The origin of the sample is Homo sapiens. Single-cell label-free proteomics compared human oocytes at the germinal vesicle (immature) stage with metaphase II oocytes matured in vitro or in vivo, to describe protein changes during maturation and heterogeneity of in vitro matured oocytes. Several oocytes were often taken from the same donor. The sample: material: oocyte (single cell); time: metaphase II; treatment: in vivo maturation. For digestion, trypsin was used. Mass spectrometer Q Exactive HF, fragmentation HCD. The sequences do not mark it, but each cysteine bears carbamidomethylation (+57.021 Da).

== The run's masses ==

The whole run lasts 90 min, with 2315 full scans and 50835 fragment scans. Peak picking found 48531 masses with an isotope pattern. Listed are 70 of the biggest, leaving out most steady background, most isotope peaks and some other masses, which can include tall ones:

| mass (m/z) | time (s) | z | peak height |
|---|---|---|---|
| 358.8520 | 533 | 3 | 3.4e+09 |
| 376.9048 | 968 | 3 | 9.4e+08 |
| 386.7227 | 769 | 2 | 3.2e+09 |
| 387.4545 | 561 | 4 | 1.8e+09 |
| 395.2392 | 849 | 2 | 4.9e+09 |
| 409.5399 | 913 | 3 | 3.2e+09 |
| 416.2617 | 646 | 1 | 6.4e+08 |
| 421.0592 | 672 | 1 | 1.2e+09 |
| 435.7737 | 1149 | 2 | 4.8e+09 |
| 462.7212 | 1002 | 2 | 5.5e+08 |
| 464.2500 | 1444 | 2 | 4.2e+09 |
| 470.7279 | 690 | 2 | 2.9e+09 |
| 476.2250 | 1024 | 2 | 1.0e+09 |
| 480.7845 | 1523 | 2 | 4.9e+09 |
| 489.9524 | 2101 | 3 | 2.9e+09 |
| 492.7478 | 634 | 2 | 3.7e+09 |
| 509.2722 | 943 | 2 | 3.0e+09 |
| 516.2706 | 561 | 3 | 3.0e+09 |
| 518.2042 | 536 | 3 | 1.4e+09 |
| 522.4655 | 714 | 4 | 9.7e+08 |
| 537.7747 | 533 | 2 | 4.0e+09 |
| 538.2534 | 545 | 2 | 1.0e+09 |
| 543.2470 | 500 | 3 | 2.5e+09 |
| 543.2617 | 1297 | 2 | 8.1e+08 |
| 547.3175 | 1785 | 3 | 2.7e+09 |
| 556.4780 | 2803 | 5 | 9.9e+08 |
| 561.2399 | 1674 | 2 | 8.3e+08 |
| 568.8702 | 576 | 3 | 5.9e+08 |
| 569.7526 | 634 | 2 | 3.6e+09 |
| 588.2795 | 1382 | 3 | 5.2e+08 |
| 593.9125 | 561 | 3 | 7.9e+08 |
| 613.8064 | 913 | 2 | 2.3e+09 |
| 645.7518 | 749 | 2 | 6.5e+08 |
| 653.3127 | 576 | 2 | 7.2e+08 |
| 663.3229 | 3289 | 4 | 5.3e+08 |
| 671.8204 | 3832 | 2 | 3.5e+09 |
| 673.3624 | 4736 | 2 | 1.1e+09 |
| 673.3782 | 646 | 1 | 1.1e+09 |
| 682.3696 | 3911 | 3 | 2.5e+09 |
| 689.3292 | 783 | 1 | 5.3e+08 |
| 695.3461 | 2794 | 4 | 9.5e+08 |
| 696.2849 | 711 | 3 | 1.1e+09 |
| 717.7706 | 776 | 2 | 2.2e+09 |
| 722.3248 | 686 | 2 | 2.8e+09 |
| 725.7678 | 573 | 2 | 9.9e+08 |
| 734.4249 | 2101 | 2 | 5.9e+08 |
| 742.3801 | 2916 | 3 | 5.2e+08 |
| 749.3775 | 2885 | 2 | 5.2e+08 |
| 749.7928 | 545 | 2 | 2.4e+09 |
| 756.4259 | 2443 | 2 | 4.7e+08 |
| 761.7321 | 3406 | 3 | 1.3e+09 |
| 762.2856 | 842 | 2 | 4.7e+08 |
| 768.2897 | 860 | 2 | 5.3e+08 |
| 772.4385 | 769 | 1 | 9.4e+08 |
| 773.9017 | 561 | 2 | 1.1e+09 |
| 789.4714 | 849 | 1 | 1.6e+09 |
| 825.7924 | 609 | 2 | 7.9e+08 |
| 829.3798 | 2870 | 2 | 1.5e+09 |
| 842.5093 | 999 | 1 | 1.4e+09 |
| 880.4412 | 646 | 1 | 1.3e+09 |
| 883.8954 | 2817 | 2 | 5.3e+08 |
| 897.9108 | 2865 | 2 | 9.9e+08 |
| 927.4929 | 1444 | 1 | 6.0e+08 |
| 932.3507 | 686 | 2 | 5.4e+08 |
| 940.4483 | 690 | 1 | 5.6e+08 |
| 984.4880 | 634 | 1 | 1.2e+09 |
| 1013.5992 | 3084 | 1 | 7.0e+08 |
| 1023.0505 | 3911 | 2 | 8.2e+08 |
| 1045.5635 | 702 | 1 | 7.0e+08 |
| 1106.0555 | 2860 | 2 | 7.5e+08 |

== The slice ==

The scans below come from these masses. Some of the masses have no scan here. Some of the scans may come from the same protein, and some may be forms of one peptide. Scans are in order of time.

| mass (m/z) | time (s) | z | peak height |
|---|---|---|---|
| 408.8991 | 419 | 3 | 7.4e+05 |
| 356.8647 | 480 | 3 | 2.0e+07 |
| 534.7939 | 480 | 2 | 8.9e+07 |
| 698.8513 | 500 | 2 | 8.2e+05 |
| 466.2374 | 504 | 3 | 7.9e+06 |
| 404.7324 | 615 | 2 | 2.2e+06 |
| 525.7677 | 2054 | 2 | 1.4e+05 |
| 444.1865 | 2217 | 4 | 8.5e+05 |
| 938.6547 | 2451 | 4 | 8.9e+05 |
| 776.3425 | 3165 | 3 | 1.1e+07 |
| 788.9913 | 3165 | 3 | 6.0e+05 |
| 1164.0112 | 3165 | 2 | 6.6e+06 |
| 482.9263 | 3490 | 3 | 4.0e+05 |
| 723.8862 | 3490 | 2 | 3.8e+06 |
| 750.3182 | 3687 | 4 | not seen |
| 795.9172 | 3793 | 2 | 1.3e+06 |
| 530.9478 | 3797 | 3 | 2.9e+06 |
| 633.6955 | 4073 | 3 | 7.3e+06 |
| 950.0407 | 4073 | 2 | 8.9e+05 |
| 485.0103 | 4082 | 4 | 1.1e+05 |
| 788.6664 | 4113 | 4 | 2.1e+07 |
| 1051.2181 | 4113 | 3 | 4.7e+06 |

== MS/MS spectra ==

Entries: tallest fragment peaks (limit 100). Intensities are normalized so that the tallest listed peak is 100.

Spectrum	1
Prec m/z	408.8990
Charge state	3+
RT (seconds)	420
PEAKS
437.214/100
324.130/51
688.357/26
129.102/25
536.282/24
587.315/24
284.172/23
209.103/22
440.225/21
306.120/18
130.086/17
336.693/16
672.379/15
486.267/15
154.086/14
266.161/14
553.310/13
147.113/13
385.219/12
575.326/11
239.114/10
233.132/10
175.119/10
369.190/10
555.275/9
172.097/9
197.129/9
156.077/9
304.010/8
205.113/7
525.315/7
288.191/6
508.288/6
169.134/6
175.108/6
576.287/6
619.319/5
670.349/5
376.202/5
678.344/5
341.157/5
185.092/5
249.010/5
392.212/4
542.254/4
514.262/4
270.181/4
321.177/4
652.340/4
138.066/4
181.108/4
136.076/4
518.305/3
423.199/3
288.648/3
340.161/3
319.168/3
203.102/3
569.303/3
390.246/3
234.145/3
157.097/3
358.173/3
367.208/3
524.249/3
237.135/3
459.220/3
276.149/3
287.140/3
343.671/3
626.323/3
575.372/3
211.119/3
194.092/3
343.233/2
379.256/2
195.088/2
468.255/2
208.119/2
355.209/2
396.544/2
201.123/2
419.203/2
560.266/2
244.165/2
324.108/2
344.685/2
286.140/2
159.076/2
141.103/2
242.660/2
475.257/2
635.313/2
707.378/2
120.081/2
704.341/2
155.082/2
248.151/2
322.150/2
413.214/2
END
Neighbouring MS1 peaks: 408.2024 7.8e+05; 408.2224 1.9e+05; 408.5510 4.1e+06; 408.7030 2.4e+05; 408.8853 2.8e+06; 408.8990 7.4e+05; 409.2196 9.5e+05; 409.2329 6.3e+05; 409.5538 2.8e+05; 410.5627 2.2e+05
Ions assigned: 175.119 (y1), 237.135 (b2-NH3), 336.693 (y6^2), 369.190 (b3), 390.246 (y3), 423.199 (b4-NH3), 440.225 (b4), 486.267 (y9^2), 518.305 (y4), 525.315 (a5), 536.282 (b5-NH3), 553.310 (b5), 575.326 (y5), 672.379 (y6), 707.378 (b7)
Ranking:
* RPDALPGQSKR | 0.99
Another precursor seems to contribute: HADIVTTTTHK (3+), giving 147.113 (y1), 209.103 (b2), 284.172 (y2), 324.130 (b3), 385.219 (y3), 437.214 (b4), 587.315 (y5)

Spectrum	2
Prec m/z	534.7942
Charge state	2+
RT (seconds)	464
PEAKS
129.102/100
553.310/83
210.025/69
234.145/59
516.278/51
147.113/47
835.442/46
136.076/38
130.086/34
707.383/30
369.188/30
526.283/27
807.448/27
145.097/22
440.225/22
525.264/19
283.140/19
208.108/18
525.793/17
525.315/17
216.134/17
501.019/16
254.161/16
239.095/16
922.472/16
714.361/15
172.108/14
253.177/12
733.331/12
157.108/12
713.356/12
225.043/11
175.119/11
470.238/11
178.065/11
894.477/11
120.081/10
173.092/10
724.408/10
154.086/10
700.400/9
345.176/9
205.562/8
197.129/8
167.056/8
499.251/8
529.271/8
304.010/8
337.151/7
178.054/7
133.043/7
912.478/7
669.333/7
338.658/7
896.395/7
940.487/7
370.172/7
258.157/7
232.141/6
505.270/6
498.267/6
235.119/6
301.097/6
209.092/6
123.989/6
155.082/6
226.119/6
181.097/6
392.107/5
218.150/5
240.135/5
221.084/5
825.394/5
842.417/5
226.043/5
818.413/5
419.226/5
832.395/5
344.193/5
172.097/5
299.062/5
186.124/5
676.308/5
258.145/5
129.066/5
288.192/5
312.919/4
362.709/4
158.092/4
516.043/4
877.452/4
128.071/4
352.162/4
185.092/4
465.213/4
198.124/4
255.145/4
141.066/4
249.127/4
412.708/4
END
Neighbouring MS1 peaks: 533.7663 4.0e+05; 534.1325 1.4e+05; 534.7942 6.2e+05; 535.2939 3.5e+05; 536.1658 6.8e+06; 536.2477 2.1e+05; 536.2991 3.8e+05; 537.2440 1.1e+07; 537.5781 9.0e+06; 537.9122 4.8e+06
Relative to scan 1, this peptide measures about 156.10 Da lighter. Recurring here: that scan's b3, b4, b5 and b7. Shifted by that mass: that scan's y3 to 234.145 (y2 here), y5 to 419.226 (y4 here), y6 to 516.278 (y5 here).
Ions assigned: 129.102 (y1-H2O), 130.086 (y1-NH3), 147.113 (y1), 155.082 (int PG), 216.134 (y2-H2O), 234.145 (y2), 254.161 (b2), 283.140 (int PGQ), 344.193 (y3-H2O), 345.176 (y3-NH3), 352.162 (b3-NH3), 369.188 (b3), 370.172 (int PGQS), 419.226 (y4), 440.225 (b4), 498.267 (y5-H2O), 499.251 (y5-NH3), 516.278 (y5), 525.315 (a5), 525.793 (parent-H2O^2), 526.283 (parent-NH3^2), 553.310 (b5), 700.400 (y7), 707.383 (b7), 807.448 (a8), 818.413 (b8-NH3), 835.442 (b8), 894.477 (a9), 912.478 (y9), 922.472 (b9)
Ranking:
* RPDALPGQSK | 0.99

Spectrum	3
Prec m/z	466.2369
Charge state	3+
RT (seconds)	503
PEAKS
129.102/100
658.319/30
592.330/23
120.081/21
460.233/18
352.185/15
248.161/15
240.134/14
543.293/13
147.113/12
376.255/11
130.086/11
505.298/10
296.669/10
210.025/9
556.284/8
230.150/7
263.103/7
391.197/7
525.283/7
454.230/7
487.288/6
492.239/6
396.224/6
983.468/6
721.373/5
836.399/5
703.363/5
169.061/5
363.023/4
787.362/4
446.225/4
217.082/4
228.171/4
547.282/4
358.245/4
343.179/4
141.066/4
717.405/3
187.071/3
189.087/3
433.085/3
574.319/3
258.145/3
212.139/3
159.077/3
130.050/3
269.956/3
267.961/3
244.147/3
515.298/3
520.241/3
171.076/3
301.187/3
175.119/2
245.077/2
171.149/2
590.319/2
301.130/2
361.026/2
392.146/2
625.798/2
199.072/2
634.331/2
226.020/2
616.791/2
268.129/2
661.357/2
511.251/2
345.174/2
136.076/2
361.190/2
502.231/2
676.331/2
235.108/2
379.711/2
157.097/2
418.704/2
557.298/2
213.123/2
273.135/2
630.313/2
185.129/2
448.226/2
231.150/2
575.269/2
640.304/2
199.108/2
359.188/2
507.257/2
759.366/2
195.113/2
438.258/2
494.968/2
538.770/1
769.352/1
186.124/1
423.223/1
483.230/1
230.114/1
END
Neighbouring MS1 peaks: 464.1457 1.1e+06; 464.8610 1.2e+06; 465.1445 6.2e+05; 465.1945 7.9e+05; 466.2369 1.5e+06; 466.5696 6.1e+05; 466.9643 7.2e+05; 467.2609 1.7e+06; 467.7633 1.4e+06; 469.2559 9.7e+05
Ions assigned: 120.081 (F immonium), 129.102 (y1-H2O), 130.086 (y1-NH3), 147.113 (y1), 157.097 (int GV), 159.077 (a2), 169.061 (b2-H2O), 187.071 (b2), 189.087 (int ES-CO), 199.072 (int ES-H2O), 199.108 (b4-NH3^2), 217.082 (int ES), 228.171 (int VK), 230.150 (y2-H2O), 235.108 (int FD-CO), 244.147 (y4-H2O^2), 245.077 (int DE), 248.161 (y2), 258.145 (a3), 263.103 (int FD), 268.129 (b3-H2O), 296.669 (y5^2), 352.185 (y6-H2O^2), 358.245 (y3-H2O), 361.190 (y6^2), 376.255 (y3), 391.197 (int KFD), 392.146 (int FDE), 396.224 (b4-H2O), 418.704 (y7^2), 423.223 (y11^3), 446.225 (int SEKT), 460.233 (parent-H2O^3), 483.230 (y8-H2O^2), 487.288 (y4-H2O), 492.239 (y8^2), 505.298 (y4), 520.241 (int KFDE), 543.293 (b5-H2O), 547.282 (y9-H2O^2), 556.284 (y9^2), 574.319 (y5-H2O), 592.330 (y5), 616.791 (b11-H2O^2), 625.798 (b11^2), 634.331 (y11^2), 658.319 (b6-H2O), 676.331 (b6), 703.363 (y6-H2O), 721.373 (y6), 787.362 (b7-H2O), 836.399 (y7), 983.468 (y8)
Ranking:
* EGVKFDESEKTK | 0.99

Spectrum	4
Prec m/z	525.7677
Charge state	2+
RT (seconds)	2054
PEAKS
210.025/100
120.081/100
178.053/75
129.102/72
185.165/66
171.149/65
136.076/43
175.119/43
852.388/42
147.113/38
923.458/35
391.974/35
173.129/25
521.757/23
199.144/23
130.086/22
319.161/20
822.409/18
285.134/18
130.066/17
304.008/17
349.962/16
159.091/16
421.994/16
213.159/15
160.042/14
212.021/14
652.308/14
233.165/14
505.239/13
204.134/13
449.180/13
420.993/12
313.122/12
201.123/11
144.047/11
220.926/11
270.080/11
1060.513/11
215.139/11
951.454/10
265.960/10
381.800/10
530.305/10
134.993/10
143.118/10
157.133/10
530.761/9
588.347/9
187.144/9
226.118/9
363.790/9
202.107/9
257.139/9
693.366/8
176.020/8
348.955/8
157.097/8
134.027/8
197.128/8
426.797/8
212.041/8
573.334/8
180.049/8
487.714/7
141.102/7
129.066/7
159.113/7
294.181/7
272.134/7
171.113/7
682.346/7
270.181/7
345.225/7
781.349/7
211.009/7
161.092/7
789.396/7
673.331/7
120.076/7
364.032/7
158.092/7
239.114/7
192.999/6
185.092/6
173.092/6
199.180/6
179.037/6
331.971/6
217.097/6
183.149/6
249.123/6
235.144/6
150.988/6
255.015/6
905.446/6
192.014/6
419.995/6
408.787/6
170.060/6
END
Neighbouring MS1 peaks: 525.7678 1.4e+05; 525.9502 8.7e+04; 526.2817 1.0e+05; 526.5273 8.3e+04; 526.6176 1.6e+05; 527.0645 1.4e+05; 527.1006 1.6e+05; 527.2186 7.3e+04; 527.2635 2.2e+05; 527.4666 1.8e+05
Ions assigned: 120.081 (F immonium), 129.102 (y1-H2O), 130.086 (y1-NH3), 147.113 (y1), 159.091 (W immonium), 171.149 (a2), 199.144 (b2), 204.134 (y2), 270.181 (b3), 319.161 (y3), 449.180 (int FWD), 505.239 (y4), 652.308 (y5), 781.349 (y6), 852.388 (y7), 951.454 (y8)
Ranking:
* VVAEFWDGK | 0.99
Another precursor seems to contribute: LVGVFHTEYGALNR (3+), giving 175.119 (y1), 213.159 (b2), 530.305 (y5), 693.366 (y6), 822.409 (y7), 923.458 (y8), 1060.513 (y9)

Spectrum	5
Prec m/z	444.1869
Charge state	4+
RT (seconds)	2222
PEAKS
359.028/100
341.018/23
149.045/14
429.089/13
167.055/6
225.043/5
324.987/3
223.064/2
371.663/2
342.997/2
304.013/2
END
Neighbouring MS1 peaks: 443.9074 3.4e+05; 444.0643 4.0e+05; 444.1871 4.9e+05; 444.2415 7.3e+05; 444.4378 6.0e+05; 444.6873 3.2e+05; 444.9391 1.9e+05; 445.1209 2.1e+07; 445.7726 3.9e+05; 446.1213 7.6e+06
Ions assigned: no assignments
Ranking: unassigned

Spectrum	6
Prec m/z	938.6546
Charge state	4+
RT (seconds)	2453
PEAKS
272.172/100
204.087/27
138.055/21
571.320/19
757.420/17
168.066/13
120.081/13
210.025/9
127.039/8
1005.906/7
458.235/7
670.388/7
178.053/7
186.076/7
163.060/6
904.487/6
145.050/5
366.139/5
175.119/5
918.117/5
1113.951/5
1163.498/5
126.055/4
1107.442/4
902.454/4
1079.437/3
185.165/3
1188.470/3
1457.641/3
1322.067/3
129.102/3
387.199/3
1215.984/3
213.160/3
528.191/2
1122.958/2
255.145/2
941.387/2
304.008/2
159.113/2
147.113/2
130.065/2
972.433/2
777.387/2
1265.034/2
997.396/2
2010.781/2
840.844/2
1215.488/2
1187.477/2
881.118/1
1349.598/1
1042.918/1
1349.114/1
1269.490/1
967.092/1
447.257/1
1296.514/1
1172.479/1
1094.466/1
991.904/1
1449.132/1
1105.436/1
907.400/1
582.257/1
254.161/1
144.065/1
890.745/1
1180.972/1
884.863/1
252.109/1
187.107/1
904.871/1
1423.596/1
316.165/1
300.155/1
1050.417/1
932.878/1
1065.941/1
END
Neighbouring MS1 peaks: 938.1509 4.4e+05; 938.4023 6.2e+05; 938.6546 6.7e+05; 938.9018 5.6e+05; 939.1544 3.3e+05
Ions assigned: no assignments
Ranking: unidentified

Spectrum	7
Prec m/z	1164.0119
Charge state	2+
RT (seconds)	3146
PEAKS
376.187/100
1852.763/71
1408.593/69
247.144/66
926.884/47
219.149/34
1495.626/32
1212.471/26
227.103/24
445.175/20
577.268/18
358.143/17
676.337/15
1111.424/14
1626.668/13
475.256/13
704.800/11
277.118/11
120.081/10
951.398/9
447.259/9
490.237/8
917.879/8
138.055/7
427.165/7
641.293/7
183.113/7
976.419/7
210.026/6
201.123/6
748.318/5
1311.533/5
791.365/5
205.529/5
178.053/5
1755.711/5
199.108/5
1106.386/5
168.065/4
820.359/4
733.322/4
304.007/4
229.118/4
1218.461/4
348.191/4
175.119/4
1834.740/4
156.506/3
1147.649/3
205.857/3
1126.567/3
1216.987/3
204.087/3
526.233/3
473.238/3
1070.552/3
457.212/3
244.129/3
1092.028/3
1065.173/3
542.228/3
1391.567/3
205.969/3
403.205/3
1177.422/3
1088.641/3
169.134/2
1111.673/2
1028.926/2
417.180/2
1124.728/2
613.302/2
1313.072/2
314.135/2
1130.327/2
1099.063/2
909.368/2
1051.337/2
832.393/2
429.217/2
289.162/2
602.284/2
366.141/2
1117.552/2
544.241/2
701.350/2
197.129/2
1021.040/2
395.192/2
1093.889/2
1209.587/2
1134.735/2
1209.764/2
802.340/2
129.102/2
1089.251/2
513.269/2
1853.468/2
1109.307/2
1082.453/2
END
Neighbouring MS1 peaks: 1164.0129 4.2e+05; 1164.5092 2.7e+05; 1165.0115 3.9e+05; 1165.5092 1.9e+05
Ions assigned: 120.081 (F immonium), 169.134 (int VP-CO), 175.119 (y1), 183.113 (int VT-H2O), 197.129 (int VP), 199.108 (int PE-CO), 201.123 (int VT), 219.149 (a2), 227.103 (int PE), 229.118 (int EV), 247.144 (b2), 277.118 (int FE), 289.162 (y2), 348.191 (a3), 358.143 (int PEM), 376.187 (b3), 403.205 (y3), 445.175 (int PEMS), 447.259 (a4), 457.212 (int VPEM), 473.238 (int FEVP), 475.256 (b4), 490.237 (y4), 542.228 (int PEMSP), 577.268 (y5), 641.293 (int PEMSPV), 676.337 (y6), 701.350 (b6), 704.800 (y12^2), 748.318 (y13^2), 791.365 (y7), 832.393 (b7), 917.879 (y16-H2O^2), 926.884 (y16^2), 951.398 (y8), 976.419 (y17^2), 1111.424 (y9), 1212.471 (y10), 1311.533 (y11), 1391.567 (y12-NH3), 1408.593 (y12), 1495.626 (y13), 1626.668 (y14), 1755.711 (y15), 1834.740 (y16-H2O), 1852.763 (y16)
Ranking:
* VFEVPEMSPVTCCDVSSNNR | 0.99

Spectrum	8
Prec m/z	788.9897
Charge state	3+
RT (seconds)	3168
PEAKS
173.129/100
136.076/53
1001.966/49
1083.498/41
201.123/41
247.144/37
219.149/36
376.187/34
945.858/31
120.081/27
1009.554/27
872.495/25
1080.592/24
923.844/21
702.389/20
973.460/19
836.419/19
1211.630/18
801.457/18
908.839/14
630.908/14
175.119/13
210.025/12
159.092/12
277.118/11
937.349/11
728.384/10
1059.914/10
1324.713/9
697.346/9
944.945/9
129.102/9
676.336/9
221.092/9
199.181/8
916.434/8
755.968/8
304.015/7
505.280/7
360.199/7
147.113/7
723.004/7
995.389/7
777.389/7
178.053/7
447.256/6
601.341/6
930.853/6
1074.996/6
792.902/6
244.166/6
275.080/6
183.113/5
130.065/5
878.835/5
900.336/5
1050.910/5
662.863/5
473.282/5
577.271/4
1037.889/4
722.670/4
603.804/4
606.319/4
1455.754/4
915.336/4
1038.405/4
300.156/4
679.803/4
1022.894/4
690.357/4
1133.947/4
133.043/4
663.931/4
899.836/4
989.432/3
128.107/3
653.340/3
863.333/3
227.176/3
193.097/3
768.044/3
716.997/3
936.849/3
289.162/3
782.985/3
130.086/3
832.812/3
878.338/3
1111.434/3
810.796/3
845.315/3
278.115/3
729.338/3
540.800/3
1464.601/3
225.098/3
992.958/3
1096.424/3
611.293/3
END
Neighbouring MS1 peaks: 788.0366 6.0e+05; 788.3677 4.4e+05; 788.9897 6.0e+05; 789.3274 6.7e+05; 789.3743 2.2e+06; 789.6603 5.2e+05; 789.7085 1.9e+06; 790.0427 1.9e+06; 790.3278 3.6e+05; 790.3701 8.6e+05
Ions assigned: 120.081 (F immonium), 133.043 (C(cam) immonium), 175.119 (y1), 219.149 (a2), 247.144 (b2), 289.162 (y2), 376.187 (b3), 577.271 (y5), 663.931 (y17^3), 676.336 (y6), 755.968 (y19^3), 782.985 (parent-H2O^3), 936.849 (y16-H2O^2), 937.349 (y16-NH3^2), 945.858 (y16^2), 995.389 (y17^2), 1050.910 (y18-H2O^2), 1059.914 (y18^2), 1111.434 (y9)
Ranking:
* VFEVPEMSPVTCCDVSSNNR and a calcium ion in place of two protons (+37.947 Da), position not fixed by the fragments | 0.40

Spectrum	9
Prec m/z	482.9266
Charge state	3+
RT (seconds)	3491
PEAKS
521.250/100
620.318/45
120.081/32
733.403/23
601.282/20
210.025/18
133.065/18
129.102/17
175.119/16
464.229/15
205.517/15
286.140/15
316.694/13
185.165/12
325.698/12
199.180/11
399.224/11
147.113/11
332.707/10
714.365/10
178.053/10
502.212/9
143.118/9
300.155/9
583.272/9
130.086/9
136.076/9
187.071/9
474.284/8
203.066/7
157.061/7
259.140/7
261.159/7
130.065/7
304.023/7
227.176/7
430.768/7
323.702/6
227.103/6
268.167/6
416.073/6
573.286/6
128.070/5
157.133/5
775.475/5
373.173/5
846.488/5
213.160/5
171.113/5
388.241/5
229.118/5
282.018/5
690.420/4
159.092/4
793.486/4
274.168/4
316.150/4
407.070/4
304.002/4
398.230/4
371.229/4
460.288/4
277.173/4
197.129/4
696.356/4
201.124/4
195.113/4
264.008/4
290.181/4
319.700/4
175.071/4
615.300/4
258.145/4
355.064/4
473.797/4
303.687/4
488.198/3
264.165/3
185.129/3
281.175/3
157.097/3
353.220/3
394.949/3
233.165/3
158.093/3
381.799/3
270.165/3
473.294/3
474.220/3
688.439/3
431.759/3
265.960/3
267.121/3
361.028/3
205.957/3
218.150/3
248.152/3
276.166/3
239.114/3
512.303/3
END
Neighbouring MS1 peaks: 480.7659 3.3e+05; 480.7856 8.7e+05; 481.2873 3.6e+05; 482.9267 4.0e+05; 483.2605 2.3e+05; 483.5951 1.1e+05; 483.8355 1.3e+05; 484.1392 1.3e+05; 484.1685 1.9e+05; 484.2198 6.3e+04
Ions assigned: 158.093 (y1-NH3), 175.071 (a2), 175.119 (y1), 203.066 (b2), 259.140 (y2-NH3), 276.166 (y2), 286.140 (int DIG), 300.155 (int IGE), 316.150 (b3), 373.173 (b4), 399.224 (int IGEV), 464.229 (y4), 474.220 (a5), 502.212 (b5), 521.250 (y5), 573.286 (a6), 583.272 (b6-H2O), 601.282 (b6), 620.318 (y6), 696.356 (b7-H2O), 714.365 (b7), 733.403 (y7), 846.488 (y8)
Ranking:
* SDIGEVILVGGMTR | 0.99

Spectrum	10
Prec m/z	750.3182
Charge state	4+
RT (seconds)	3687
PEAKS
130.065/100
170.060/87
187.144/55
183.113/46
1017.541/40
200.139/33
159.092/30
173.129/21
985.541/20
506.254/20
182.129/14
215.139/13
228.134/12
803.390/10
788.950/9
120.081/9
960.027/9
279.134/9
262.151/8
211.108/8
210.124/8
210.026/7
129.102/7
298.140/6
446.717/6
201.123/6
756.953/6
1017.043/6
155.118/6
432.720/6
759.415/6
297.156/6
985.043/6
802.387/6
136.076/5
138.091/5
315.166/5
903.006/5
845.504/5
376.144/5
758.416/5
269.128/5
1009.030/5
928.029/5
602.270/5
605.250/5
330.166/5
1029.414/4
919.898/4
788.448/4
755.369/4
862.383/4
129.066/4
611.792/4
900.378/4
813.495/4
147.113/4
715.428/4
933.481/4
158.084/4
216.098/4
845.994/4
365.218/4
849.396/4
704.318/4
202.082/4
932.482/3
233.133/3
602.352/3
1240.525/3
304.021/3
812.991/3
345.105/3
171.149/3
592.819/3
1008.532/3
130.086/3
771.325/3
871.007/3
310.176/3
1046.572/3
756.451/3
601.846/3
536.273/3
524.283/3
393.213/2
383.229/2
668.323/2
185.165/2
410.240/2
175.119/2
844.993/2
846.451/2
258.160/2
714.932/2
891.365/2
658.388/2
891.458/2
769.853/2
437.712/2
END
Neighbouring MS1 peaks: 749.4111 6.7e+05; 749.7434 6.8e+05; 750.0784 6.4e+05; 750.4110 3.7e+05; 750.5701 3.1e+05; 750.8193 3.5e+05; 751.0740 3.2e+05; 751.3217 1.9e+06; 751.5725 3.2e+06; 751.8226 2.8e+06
Ions assigned: 129.102 (y1-H2O), 130.086 (y1-NH3), 136.076 (Y immonium), 147.113 (y1), 159.092 (W immonium), 211.108 (y3-H2O^2), 310.176 (y2), 536.273 (y4), 592.819 (y10^2), 771.325 (b6), 862.383 (y14^2), 891.458 (y7), 900.378 (b7), 919.898 (y15^2), 1029.414 (b8)
Ranking:
* KPEDWDEEMDGEWEPPVIQNPEYK and a calcium ion in place of two protons (+37.947 Da), position not fixed by the fragments | 0.40

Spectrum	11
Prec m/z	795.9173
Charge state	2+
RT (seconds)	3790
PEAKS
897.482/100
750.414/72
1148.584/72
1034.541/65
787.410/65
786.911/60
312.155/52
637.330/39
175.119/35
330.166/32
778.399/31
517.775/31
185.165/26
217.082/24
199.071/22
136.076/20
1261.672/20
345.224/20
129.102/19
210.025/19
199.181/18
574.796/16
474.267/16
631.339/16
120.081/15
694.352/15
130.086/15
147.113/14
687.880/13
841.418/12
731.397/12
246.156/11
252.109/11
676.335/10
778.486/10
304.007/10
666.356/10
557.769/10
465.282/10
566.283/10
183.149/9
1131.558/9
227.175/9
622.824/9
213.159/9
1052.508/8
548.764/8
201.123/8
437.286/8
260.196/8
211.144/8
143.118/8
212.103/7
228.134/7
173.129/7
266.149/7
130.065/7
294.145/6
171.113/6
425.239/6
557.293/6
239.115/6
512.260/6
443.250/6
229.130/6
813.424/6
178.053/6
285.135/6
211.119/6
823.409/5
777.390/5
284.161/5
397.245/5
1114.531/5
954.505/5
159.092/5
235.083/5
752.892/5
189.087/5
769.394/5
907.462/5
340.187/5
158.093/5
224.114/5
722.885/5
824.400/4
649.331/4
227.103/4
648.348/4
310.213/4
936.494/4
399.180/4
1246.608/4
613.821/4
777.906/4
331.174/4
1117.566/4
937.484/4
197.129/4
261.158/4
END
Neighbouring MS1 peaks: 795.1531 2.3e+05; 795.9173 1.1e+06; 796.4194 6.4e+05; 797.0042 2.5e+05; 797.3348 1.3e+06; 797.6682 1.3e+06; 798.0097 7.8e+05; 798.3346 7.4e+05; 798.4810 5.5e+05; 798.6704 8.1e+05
Ions assigned: 120.081 (F immonium), 136.076 (Y immonium), 143.118 (int VA-CO), 158.093 (y1-NH3), 171.113 (int VA), 173.129 (int SL-CO), 175.119 (y1), 189.087 (a2), 199.071 (b2-H2O), 199.181 (int LL-CO), 201.123 (int SL), 217.082 (b2), 224.114 (int NH-CO), 227.175 (int LL), 228.134 (int LN), 229.130 (y2-NH3), 246.156 (y2), 252.109 (int NH), 261.158 (int FL), 285.135 (int HF), 312.155 (b3-H2O), 330.166 (b3), 345.224 (y3), 399.180 (int NHF), 425.239 (b4-H2O), 443.250 (b4), 474.267 (y4), 512.260 (int LNHF), 517.775 (y8^2), 557.293 (b5), 566.283 (y9-NH3^2), 574.796 (y9^2), 622.824 (y10-NH3^2), 631.339 (y10^2), 637.330 (y5), 666.356 (a6), 676.335 (b6-H2O), 687.880 (y11^2), 694.352 (b6), 722.885 (y12-NH3^2), 731.397 (y12^2), 750.414 (y6), 786.911 (parent-H2O^2), 787.410 (parent-NH3^2), 813.424 (a7), 823.409 (b7-H2O), 824.400 (b7-NH3), 841.418 (b7), 897.482 (y7), 936.494 (b8-H2O), 937.484 (b8-NH3), 954.505 (b8), 1034.541 (y8), 1117.566 (b9), 1131.558 (y9-NH3), 1148.584 (y9), 1246.608 (b10), 1261.672 (y10)
Ranking:
* ESLLNHFLYEVAR | 0.99

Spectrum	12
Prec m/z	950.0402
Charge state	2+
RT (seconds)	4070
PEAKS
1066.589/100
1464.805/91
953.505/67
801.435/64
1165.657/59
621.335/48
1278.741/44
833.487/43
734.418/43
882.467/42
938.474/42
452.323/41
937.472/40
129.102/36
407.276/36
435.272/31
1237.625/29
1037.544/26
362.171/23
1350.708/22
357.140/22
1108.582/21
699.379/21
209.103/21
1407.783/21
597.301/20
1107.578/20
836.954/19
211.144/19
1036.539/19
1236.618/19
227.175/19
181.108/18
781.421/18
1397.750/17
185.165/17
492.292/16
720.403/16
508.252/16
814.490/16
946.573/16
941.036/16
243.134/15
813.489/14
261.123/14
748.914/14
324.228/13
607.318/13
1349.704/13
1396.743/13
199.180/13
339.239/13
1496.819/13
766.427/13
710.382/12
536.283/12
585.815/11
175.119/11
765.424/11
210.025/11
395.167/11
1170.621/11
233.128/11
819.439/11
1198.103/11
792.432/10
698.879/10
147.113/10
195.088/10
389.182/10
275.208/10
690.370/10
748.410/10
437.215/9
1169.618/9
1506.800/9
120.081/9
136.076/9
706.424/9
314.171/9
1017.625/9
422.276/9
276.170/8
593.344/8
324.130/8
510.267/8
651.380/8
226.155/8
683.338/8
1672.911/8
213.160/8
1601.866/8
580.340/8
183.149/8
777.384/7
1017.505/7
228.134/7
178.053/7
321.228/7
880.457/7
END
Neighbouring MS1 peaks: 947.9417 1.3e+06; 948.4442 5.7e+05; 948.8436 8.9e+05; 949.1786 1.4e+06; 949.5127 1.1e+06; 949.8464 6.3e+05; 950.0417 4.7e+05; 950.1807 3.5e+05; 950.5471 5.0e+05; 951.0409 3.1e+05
Ions assigned: 120.081 (F immonium), 175.119 (y1), 181.108 (int AH-CO), 185.165 (int LV-CO), 195.088 (int HG), 199.180 (a2), 209.103 (int AH), 213.160 (int LV), 227.175 (b2), 243.134 (int EL), 276.170 (y2), 324.130 (int HGE), 395.167 (int AHGE), 407.276 (a4), 435.272 (b4), 437.215 (int HGEL), 492.292 (b5), 510.267 (y4), 593.344 (a6), 597.301 (y5), 621.335 (b6), 706.424 (a7), 710.382 (y6), 734.418 (b7), 781.421 (y7), 792.432 (y15-H2O^2), 801.435 (y15^2), 833.487 (b8), 836.954 (y16^2), 882.467 (y8), 941.036 (parent-H2O^2), 946.573 (b9), 953.505 (y9), 1066.589 (y10), 1165.657 (y11), 1278.741 (y12), 1407.783 (y13), 1464.805 (y14), 1601.866 (y15), 1672.911 (y16)
Ranking:
* ILAHGELVLATAISSFTR | 0.99

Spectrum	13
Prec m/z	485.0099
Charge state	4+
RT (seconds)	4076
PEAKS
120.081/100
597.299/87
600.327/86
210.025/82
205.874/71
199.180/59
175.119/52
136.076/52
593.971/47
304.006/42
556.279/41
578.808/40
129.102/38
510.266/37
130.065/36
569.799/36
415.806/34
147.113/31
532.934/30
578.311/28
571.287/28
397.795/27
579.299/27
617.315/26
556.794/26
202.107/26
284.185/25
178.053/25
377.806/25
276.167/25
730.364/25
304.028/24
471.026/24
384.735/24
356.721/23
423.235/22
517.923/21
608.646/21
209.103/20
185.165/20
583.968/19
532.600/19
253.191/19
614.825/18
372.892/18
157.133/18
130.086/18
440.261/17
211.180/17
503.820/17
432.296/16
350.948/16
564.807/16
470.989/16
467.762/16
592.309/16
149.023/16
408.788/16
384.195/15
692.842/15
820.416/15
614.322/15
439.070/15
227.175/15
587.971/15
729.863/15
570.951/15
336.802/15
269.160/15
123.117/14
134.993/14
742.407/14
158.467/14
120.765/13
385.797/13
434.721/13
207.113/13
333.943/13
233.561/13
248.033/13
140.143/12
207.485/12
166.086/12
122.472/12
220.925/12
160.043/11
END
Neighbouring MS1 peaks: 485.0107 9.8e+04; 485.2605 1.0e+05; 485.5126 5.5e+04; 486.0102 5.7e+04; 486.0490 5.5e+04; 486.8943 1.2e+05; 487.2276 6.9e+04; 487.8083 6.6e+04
Compared with scan 12, this peptide measures about 37.94 Da heavier. The peaks in common include scan 12's b2, y1, y2, y4 and y5. Moved by the same mass, divided by the ion's charge: that scan's y15^2 to 820.416.
Ions assigned: 120.081 (F immonium), 175.119 (y1), 199.180 (a2), 227.175 (b2), 276.167 (y2), 423.235 (y3), 510.266 (y4), 569.799 (b11-H2O^2), 570.951 (y16^3), 571.287 (y16^3 isotope), 578.808 (b11^2), 597.299 (y5), 608.646 (y17^3), 614.322 (b12^2), 614.825 (b12^2 isotope), 820.416 (y15^2)
Ranking:
* ILAHGELVLATAISSFTR and a calcium ion in place of two protons (+37.947 Da), position not fixed by the fragments | 0.90

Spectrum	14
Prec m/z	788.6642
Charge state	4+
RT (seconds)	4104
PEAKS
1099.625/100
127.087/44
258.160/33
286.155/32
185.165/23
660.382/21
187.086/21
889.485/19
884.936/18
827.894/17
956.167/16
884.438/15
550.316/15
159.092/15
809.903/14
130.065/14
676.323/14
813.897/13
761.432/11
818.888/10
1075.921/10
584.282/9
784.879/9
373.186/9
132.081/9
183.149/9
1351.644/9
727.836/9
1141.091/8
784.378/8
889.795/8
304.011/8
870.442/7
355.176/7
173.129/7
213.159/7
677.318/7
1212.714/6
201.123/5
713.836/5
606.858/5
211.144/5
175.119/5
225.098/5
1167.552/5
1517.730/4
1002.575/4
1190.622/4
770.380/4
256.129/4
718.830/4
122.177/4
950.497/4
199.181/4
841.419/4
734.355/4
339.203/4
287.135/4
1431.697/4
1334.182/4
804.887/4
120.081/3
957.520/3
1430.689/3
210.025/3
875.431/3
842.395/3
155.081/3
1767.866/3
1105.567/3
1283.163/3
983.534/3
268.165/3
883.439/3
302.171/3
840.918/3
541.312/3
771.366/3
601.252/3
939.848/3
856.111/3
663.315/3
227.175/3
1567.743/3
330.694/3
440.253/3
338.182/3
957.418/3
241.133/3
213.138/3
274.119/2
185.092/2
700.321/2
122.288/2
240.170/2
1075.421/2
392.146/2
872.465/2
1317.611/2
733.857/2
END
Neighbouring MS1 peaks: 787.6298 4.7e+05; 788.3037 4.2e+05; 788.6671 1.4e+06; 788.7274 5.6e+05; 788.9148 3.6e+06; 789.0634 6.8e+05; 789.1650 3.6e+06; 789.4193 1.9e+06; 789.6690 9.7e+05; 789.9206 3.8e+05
Ions assigned: 120.081 (F immonium), 127.087 (int PG-CO), 155.081 (int PG), 159.092 (W immonium), 173.129 (int SL-CO), 175.119 (y1), 183.149 (int LP-CO), 201.123 (int SL), 211.144 (int LP), 225.098 (int SH), 256.129 (int TPG), 258.160 (a2), 274.119 (int WS), 286.155 (b2), 287.135 (int TGQ), 302.171 (int SLT), 330.694 (y6^2), 338.182 (int SHL), 339.203 (int PIQ), 355.176 (b3-H2O), 373.186 (b3), 440.253 (int PIQT), 541.312 (y10-H2O^2), 550.316 (y10^2), 606.858 (y11^2), 660.382 (y6), 761.432 (y7), 872.465 (y8-NH3), 889.485 (y8), 956.167 (y26^3), 983.534 (y17^2), 1002.575 (y9), 1099.625 (y10), 1105.567 (y19^2), 1141.091 (y20^2), 1190.622 (y21^2), 1212.714 (y11), 1283.163 (y23^2)
Ranking:
* VWSLTGQVAEDRFPESHLPIQTPGAFLR | 0.99

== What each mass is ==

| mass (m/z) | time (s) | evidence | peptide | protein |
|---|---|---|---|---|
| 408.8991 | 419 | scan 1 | RPDALPGQSKR | TLE6 |
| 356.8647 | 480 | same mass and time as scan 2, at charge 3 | RPDALPGQSK | TLE6 |
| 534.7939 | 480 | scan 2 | RPDALPGQSK | TLE6 |
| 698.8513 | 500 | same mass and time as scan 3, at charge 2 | EGVKFDESEKTK | HSP90B1 |
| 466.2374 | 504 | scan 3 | EGVKFDESEKTK | HSP90B1 |
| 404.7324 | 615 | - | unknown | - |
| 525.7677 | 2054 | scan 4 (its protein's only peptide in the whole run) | VVAEFWDGK | ESCO2 (rests on one peptide) |
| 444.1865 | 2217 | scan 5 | unknown | - |
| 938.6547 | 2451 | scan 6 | unknown | - |
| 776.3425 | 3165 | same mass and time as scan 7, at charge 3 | VFEVPEMSPVTCCDVSSNNR | TLE6 |
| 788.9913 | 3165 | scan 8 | VFEVPEMSPVTCCDVSSNNR, carrying a calcium ion in place of two protons (+37.947 Da) at an undetermined site (only a guess) | TLE6, if the peptide is right |
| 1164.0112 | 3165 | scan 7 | VFEVPEMSPVTCCDVSSNNR | TLE6 |
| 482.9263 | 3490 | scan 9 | SDIGEVILVGGMTR | HSPA9 |
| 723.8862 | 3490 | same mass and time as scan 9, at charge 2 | SDIGEVILVGGMTR | HSPA9 |
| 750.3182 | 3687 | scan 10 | KPEDWDEEMDGEWEPPVIQNPEYK plus a calcium ion in place of two protons (+37.947 Da), site not determined (only a guess) | CALR, if the peptide is right |
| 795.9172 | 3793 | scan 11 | ESLLNHFLYEVAR | AFM |
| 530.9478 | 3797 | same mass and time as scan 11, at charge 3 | ESLLNHFLYEVAR | AFM |
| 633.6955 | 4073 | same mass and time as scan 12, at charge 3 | ILAHGELVLATAISSFTR | TLE6 |
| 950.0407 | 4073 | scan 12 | ILAHGELVLATAISSFTR | TLE6 |
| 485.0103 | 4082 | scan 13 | ILAHGELVLATAISSFTR and a calcium ion in place of two protons (+37.947 Da), position not fixed by the fragments | TLE6 |
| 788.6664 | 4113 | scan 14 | VWSLTGQVAEDRFPESHLPIQTPGAFLR | TLE6 |
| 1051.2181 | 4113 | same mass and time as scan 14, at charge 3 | VWSLTGQVAEDRFPESHLPIQTPGAFLR | TLE6 |

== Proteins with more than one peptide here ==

- Scans 1, 2, 7, 12, 13 and 14: 5 peptides of Transducin-like enhancer protein 6 (TLE6, Q9H808). These scans cover residues 260-270, 282-299, 311-338 and 536-555 of its 572 residues. Scan 8 may belong here too.